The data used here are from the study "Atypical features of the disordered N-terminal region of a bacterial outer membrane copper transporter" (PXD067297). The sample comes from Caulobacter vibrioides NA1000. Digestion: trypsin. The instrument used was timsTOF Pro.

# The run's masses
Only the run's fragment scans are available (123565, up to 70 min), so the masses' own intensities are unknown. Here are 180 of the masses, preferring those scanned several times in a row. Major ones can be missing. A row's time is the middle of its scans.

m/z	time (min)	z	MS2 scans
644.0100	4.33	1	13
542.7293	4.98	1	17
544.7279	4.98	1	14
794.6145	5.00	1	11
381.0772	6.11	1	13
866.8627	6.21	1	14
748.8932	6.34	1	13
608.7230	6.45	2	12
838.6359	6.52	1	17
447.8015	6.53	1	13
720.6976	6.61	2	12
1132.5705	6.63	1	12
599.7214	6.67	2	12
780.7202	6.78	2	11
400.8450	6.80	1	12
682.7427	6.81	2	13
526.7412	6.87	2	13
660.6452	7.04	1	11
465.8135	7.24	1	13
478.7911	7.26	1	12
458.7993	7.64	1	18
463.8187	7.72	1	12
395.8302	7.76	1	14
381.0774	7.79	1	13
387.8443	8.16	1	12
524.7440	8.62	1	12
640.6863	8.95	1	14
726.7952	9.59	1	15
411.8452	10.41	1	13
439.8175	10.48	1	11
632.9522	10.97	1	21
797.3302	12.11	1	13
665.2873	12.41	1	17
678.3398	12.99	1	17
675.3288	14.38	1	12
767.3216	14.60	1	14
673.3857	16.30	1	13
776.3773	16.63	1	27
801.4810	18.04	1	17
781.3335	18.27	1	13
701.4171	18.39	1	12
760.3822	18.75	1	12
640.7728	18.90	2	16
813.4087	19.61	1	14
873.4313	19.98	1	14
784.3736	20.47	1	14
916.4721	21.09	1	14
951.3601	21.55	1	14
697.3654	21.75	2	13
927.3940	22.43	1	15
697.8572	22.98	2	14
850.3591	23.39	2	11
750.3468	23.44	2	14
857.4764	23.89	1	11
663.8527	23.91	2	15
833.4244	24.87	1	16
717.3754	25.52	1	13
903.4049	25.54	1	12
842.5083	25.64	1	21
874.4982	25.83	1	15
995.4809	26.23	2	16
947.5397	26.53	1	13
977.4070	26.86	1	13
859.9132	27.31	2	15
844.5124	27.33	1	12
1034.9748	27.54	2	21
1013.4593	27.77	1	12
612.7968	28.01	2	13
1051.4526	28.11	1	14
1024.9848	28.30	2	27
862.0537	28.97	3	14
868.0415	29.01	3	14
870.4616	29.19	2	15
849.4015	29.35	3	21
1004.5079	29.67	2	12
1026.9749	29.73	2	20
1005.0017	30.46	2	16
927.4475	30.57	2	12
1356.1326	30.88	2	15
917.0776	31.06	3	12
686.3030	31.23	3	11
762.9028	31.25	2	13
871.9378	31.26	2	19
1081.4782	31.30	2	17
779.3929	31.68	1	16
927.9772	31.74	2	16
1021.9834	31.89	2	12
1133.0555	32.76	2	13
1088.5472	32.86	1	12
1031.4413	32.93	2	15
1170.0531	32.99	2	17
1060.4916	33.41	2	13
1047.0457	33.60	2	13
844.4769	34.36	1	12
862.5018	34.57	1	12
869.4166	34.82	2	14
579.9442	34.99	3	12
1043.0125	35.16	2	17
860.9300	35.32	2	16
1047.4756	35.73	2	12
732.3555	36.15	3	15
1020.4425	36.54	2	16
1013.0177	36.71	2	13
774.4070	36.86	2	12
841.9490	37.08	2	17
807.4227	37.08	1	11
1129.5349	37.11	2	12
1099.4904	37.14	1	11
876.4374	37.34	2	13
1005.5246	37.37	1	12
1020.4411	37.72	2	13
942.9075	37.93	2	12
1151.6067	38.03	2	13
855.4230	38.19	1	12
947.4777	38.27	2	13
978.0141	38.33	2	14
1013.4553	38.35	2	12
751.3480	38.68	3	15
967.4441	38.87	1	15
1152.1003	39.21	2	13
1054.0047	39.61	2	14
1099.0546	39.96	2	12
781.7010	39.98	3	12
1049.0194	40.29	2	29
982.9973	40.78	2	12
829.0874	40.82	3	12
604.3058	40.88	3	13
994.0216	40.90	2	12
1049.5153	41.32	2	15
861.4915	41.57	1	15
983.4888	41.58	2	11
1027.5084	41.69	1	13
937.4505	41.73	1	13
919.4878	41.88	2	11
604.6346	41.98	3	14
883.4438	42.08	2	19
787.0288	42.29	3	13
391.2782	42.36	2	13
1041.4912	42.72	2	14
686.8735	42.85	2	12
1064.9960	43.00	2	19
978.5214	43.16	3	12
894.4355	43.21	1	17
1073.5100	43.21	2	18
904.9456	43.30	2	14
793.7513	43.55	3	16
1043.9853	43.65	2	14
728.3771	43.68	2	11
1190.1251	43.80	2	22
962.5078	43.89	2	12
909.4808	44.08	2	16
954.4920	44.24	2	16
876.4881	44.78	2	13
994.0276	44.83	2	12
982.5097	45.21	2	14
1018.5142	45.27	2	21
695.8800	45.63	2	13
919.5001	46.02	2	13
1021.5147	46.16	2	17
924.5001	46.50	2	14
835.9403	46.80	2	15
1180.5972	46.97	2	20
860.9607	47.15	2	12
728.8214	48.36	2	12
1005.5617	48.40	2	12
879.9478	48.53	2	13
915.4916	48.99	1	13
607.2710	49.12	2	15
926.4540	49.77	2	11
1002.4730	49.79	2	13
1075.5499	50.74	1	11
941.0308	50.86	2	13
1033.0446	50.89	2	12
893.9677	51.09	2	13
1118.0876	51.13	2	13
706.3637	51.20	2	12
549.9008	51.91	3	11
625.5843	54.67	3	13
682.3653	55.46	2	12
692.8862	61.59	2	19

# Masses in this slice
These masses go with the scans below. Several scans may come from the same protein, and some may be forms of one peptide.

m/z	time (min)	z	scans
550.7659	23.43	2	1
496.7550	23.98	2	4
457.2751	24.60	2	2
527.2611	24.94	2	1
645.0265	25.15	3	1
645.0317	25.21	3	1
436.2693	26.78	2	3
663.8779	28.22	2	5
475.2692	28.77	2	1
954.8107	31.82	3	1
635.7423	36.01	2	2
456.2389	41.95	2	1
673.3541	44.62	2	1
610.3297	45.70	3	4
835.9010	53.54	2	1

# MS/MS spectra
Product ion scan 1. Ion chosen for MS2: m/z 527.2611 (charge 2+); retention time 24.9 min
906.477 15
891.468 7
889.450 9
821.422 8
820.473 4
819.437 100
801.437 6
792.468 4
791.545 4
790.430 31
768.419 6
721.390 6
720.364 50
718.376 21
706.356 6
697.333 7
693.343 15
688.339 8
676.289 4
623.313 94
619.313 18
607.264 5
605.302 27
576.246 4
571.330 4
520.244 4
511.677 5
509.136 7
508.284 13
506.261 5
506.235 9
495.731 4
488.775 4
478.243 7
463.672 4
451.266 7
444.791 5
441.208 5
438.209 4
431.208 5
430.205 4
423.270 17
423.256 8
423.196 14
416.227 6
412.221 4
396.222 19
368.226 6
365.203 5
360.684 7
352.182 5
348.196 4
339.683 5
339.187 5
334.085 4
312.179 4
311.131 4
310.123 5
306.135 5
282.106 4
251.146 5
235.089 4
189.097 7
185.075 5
Best match: SILHGDPVSE (prob. 0.95)
Protein: Chitooligosaccharide deacetylase (CCNA_02688, A0A0H3CB99)
Ions assigned:
ion	m/z
y2	235.089
b7++	360.684
internal LHGD	423.196
a4	423.270
y4	431.208
b4	451.266
b5	508.284
b6-H2O	605.302
b6	623.313
b7	720.364
b8-H2O	801.437
b8	819.437
b9	906.477

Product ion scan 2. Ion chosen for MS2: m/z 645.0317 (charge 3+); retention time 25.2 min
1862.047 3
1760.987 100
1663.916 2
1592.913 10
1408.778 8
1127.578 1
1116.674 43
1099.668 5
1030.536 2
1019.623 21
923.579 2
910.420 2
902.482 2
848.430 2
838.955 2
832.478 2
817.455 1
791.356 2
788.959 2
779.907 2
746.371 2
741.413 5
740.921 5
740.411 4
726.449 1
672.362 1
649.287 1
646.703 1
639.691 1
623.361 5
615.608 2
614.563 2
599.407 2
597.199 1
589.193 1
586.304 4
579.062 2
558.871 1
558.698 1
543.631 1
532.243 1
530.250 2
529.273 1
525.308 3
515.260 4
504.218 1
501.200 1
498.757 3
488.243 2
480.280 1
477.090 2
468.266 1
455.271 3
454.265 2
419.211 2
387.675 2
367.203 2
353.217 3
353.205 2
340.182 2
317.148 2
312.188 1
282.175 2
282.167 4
Best match: ATPALAYEPPPVEKPKPK (prob. 0.99)
Protein: Uncharacterized protein (CCNA_03900, A0A0H3IA83)
Ions assigned:
ion	m/z
internal PALA	353.217
b5	454.265
b6	525.308
y11++	623.361
y6	726.449
y13++	740.411
y15++	832.478
y9	1019.623
y10	1116.674
y12	1408.778
y14	1592.913
y16	1760.987
y17	1862.047

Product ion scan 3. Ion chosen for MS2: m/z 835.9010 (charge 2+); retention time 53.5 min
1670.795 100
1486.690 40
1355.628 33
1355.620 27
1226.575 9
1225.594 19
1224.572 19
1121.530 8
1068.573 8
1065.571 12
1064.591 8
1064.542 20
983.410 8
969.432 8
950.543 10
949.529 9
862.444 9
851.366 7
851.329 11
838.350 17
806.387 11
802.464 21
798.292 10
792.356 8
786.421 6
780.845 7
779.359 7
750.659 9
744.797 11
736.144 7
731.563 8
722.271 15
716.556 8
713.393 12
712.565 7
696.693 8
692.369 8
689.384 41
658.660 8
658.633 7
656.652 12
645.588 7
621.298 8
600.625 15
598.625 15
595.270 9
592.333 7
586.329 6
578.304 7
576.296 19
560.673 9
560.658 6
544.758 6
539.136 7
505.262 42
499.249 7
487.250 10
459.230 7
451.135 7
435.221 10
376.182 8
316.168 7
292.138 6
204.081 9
Best match: LAMMC[Carbamidomethyl]DFILAADTAK (prob. 0.99)
Protein: enoyl-CoA hydratase (CCNA_00006, A0A0H3C490)
Ions assigned:
ion	m/z
b3	316.168
y5-H2O	487.250
y5	505.262
y6	576.296
y7	689.384
b6	722.271
y14++	779.359
y8	802.464
b7-H2O	851.329
y9	949.529
y10	1064.542
y11	1224.572
y12	1355.628
y13	1486.690
precursor	1670.795

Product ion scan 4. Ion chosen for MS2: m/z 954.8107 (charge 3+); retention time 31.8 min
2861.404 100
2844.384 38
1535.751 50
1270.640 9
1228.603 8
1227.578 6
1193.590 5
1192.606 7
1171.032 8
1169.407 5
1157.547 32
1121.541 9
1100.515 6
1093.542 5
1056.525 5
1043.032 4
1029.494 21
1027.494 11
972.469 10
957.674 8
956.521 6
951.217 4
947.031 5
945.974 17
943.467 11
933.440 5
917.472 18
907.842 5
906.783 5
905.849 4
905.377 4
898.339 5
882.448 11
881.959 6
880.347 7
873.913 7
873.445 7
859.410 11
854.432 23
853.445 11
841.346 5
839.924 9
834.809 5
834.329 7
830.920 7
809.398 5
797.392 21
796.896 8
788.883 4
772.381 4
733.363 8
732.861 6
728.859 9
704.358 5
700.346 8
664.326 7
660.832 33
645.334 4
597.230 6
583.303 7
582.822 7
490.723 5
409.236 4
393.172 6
Best match: EYVGHGHTVIVQSGAGLGAGYADDVYVK (prob. 0.99)
Protein: Alanine dehydrogenase (CCNA_03689, A0A0H3CC84)
Ions assigned:
ion	m/z
b9++	490.723
b12++	660.832
y13++	664.326
b13++	704.358
b14++	732.861
b14++ iso1	733.363
b16++	796.896
y7	809.398
b17++	853.445
b18-NH3++	873.445
b18++	881.959
b19++	917.472
b20++	945.974
y8	972.469
b21++	1027.494
y9	1029.494
b10	1093.542
y10	1100.515
y11	1157.547
b11	1192.606
b25++	1227.578
y12	1270.640
b15	1535.751

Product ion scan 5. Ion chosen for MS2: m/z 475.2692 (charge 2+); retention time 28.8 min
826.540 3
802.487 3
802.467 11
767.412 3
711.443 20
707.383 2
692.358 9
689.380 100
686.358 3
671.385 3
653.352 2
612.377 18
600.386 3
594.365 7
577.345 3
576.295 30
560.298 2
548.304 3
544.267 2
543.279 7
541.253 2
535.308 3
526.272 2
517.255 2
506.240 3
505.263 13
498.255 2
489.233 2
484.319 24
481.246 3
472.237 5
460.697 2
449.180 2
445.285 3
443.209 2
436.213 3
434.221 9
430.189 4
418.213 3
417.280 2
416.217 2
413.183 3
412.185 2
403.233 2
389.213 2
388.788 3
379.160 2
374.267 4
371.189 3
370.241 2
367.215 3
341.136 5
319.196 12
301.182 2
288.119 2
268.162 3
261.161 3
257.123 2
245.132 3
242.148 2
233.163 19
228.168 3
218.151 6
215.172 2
Relative to scan 3, the neutral mass is about 721.26 Da lighter. Shared peaks include that scan's y5, y6, y7 and y8.
Best match: FILAADTAK (prob. 0.99)
Protein: enoyl-CoA hydratase (CCNA_00006, A0A0H3C490)
Ions assigned:
ion	m/z
y2	218.151
a2	233.163
b2	261.161
internal ADT	288.119
y3-H2O	301.182
y3	319.196
y4-H2O	416.217
y4	434.221
b4	445.285
y5	505.263
y6	576.295
y7-H2O	671.385
y7	689.380
y8	802.467

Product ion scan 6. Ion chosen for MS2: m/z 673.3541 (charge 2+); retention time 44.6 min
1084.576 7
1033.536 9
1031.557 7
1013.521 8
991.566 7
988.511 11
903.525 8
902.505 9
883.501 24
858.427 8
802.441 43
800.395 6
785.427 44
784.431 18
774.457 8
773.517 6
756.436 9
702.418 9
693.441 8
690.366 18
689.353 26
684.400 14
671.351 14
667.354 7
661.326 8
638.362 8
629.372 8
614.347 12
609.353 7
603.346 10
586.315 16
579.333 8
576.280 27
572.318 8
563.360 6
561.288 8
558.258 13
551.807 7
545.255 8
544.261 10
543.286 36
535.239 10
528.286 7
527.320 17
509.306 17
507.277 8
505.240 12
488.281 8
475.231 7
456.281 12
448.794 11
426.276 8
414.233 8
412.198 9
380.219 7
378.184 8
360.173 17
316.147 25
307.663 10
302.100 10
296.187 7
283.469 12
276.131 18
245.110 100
Best match: AQFQTLIVEAPE (prob. 0.99)
Protein: enoyl-CoA hydratase (CCNA_00006, A0A0H3C490)
Ions assigned:
ion	m/z
y2	245.110
internal QF	276.131
y3	316.147
internal QTLI	456.281
b4	475.231
internal QFQT	505.240
y5	544.261
b5-H2O	558.258
b5	576.280
b6-H2O	671.351
b6	689.353
b7-H2O	784.431
b7-NH3	785.427
b7	802.441
b8-H2O	883.501
b9-NH3	1013.521
b10-NH3	1084.576

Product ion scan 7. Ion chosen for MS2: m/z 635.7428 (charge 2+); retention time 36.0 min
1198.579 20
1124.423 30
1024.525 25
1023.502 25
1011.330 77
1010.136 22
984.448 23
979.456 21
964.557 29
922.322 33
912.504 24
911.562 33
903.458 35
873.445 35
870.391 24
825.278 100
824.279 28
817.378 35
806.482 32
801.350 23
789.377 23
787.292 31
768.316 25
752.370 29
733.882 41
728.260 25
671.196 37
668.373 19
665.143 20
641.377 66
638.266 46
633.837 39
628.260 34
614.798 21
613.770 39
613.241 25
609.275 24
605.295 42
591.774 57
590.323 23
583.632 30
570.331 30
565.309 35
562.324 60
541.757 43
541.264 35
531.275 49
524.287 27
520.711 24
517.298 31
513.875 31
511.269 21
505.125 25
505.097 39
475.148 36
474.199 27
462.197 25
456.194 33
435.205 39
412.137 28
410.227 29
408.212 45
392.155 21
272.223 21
Best match: no reliable match

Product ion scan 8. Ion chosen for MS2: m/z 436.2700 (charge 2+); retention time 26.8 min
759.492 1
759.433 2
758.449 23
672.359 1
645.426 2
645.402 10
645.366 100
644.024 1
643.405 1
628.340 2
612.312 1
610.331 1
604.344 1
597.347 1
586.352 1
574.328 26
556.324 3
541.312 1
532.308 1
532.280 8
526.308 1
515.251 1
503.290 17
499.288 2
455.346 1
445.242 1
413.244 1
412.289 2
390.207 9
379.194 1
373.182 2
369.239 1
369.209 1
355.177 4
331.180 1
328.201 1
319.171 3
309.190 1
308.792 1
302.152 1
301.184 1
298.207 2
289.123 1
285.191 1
Best match: ILAALAGSR (prob. 0.99)
Protein: MarR-family transcriptional regulator (CCNA_03025, A0A0H3CC21)
Ions assigned:
ion	m/z
b3	298.207
y3	319.171
y4-NH3	373.182
y4	390.207
y5	503.290
y6	574.328
y7-NH3	628.340
y7	645.366
y8	758.449

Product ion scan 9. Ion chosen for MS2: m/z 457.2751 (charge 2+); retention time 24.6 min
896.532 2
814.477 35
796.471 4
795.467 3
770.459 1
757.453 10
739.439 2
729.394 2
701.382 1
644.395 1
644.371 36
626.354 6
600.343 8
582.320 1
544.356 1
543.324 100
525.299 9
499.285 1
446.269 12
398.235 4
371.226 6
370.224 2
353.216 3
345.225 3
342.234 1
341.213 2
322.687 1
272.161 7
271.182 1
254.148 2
Best match: VGLTPTAVR (prob. 0.99)
Protein: Alanine dehydrogenase (CCNA_03689, A0A0H3CC84)
Ions assigned:
ion	m/z
y5++	272.161
y6++	322.687
y3	345.225
b4-H2O	353.216
y7-H2O++	370.224
b4	371.226
y4	446.269
y5	543.324
y6-H2O	626.354
y6	644.371
b8	739.439
y7	757.453
y8-H2O	796.471
y8	814.477

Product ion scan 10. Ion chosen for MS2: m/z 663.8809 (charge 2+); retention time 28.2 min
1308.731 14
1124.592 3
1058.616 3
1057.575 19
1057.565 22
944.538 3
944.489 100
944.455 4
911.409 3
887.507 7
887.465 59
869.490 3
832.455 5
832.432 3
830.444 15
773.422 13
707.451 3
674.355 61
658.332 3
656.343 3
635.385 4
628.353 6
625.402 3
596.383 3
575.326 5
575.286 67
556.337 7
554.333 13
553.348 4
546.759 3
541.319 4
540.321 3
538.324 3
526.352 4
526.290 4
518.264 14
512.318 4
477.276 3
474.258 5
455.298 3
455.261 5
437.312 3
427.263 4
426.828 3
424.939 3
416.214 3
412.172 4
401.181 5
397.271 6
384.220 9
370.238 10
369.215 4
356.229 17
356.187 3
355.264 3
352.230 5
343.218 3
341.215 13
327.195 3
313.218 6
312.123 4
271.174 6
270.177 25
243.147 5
Best match: VAVLGGGVVGSNAAR (prob. 0.99)
Protein: Alanine dehydrogenase (CCNA_03689, A0A0H3CC84)
Ions assigned:
ion	m/z
b3	270.177
internal AVLG	341.215
y5	518.264
b7	554.333
y6	575.286
b8-H2O	635.385
y7-H2O	656.343
y7	674.355
y8	773.422
y9	830.444
y10	887.465
y11	944.489
y12	1057.575

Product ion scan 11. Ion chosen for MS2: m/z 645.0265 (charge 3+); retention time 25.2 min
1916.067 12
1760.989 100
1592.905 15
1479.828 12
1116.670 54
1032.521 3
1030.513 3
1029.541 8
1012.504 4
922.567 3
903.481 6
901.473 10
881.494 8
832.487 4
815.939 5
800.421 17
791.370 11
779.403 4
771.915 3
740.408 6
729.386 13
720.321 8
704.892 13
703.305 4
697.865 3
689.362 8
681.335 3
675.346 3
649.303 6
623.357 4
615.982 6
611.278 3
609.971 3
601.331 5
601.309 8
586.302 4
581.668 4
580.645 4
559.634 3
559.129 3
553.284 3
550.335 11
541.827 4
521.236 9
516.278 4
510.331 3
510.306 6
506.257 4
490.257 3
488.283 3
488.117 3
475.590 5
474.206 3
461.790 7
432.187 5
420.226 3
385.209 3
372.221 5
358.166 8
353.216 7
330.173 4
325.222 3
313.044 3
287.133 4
Same precursor as scan 2 and at about the same time. The peaks in common include that scan's y10, y11++, y13++, y14, y15++ and y16.
Best match: ATPALAYEPPPVEKPKPK (prob. 0.99)
Protein: Uncharacterized protein (CCNA_03900, A0A0H3IA83)
Ions assigned:
ion	m/z
internal PALA	353.216
y8++	461.790
y9++	510.306
internal PALAY	516.278
y10-NH3++	550.335
y11++	623.357
y12++	704.892
y13++	740.408
y15++	832.487
y8	922.567
y10	1116.670
y13	1479.828
y14	1592.905
y16	1760.989

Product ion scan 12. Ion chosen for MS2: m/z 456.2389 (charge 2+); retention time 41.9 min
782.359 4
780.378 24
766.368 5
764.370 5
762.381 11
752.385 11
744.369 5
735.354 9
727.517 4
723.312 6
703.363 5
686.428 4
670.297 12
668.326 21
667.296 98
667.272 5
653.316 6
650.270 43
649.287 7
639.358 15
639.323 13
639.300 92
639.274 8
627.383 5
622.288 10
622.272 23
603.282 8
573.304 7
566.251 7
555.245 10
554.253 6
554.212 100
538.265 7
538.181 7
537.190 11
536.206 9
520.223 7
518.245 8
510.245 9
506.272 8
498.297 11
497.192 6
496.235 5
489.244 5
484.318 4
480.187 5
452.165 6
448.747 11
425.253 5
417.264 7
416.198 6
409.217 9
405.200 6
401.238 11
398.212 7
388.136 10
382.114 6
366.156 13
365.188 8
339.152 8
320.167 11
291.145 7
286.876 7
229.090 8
Best match: HNGGMGLLL (prob. 0.98)
Protein: Alanine dehydrogenase (CCNA_03689, A0A0H3CC84)
Ions assigned:
ion	m/z
b5	497.192
b6-H2O	536.206
b6-NH3	537.190
b6	554.212
a7	639.300
b7-H2O	649.287
b7-NH3	650.270
b7	667.296
a8	752.385
b8	780.378

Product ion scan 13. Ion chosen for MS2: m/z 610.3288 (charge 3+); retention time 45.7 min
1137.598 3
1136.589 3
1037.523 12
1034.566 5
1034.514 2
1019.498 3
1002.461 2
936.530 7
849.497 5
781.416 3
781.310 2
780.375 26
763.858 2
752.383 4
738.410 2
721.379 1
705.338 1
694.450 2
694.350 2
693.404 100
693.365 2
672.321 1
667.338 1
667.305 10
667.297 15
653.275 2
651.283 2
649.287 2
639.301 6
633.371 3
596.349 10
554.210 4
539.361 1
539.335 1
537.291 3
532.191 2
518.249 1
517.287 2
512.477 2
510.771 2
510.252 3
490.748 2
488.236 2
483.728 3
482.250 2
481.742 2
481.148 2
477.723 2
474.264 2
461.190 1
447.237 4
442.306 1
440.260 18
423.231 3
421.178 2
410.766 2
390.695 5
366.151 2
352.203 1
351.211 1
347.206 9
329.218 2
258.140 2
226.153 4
Against scan 12, this peptide measures about 917.50 Da heavier. The peaks in common include scan 12's b6, b7 and b8.
Best match: HNGGMGLLLSGVPGVPPAR (prob. 0.99)
Protein: Alanine dehydrogenase (CCNA_03689, A0A0H3CC84)
Ions assigned:
ion	m/z
y7++	347.206
b4	366.151
b8++	390.695
y4-NH3	423.231
y4	440.260
b9++	447.237
b10-H2O++	481.742
b10++	490.748
b11-H2O++	510.252
y5	539.335
b6	554.210
y6	596.349
a7	639.301
b7-H2O	649.287
b7	667.297
y7	693.404
a8	752.383
b8	780.375
y9	849.497
y10	936.530
b11-H2O	1019.498
b11	1037.523
b12	1136.589
b12 iso1	1137.598

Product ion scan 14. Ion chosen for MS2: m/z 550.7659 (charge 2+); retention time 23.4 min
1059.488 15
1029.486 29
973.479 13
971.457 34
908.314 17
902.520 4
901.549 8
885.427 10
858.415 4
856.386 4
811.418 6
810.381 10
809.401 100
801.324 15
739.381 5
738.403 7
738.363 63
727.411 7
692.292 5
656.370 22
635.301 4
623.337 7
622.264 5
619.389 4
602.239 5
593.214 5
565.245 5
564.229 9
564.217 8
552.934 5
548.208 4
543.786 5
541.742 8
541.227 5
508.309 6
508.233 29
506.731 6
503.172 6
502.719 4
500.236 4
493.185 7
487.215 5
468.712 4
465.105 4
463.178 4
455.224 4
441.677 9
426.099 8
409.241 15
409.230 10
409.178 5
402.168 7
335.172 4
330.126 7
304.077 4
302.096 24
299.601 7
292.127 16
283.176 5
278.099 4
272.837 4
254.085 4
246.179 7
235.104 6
Best match: AGYADDVYVK (prob. 0.99)
Protein: Alanine dehydrogenase (CCNA_03689, A0A0H3CC84)
Ions assigned:
ion	m/z
y2	246.179
b3	292.127
internal ADD	302.096
internal DDV	330.126
y3	409.241
y9-NH3++	506.731
y4	508.309
b6	593.214
y5	623.337
b7	692.292
y6	738.363
y7	809.401
y9	1029.486

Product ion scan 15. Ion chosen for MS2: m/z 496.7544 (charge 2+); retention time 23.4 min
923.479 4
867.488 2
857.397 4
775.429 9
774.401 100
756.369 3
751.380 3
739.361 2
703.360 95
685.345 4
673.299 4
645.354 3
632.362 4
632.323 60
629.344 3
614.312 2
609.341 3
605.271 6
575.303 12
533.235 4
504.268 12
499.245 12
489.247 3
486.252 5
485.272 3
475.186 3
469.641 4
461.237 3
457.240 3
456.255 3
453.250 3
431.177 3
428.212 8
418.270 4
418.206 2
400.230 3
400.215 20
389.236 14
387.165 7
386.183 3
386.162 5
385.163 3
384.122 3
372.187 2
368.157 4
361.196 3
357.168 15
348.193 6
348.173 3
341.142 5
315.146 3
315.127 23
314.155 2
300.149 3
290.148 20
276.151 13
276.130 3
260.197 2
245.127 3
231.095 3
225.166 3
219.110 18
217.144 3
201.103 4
Best match: AFAAGADIKE (prob. 0.99)
Protein: enoyl-CoA hydratase (CCNA_00006, A0A0H3C490)
Ions assigned:
ion	m/z
b2-H2O	201.103
b2	219.110
y2	276.151
b3	290.148
internal AGAD	315.127
y3	389.236
b5	418.206
y9++	461.237
y4-H2O	486.252
b6	489.247
y4	504.268
y5	575.303
y6-H2O	614.312
y6	632.323
y7-H2O	685.345
y7	703.360
y8	774.401

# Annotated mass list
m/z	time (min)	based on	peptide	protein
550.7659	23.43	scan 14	AGYADDVYVK	Alanine dehydrogenase (A0A0H3CC84)
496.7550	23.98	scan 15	AFAAGADIKE	enoyl-CoA hydratase (A0A0H3C490)
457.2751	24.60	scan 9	VGLTPTAVR	Alanine dehydrogenase (A0A0H3CC84)
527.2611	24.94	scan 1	SILHGDPVSE	Chitooligosaccharide deacetylase (A0A0H3CB99)
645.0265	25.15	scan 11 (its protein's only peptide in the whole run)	ATPALAYEPPPVEKPKPK	Uncharacterized protein (A0A0H3IA83) (rests on one peptide)
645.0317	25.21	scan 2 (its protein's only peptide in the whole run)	ATPALAYEPPPVEKPKPK	Uncharacterized protein (A0A0H3IA83) (rests on one peptide)
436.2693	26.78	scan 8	ILAALAGSR	MarR-family transcriptional regulator (A0A0H3CC21)
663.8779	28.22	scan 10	VAVLGGGVVGSNAAR	Alanine dehydrogenase (A0A0H3CC84)
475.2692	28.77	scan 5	FILAADTAK	enoyl-CoA hydratase (A0A0H3C490)
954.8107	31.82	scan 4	EYVGHGHTVIVQSGAGLGAGYADDVYVK	Alanine dehydrogenase (A0A0H3CC84)
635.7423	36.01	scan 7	unassigned	-
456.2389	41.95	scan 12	HNGGMGLLL	Alanine dehydrogenase (A0A0H3CC84)
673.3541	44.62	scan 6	AQFQTLIVEAPE	enoyl-CoA hydratase (A0A0H3C490)
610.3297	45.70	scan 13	HNGGMGLLLSGVPGVPPAR	Alanine dehydrogenase (A0A0H3CC84)
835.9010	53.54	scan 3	LAMMC[Carbamidomethyl]DFILAADTAK	enoyl-CoA hydratase (A0A0H3C490)

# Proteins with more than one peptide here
- Scans 3, 5, 6 and 15: 4 peptides of enoyl-CoA hydratase (CCNA_00006, A0A0H3C490). These scans cover residues 2-13, 64-73 and 117-131 of its 262 residues.
- Scans 4, 9, 10, 12, 13 and 14: 6 peptides of Alanine dehydrogenase (CCNA_03689, A0A0H3CC84). These scans cover residues 16-52 and 152-185 of its 370 residues.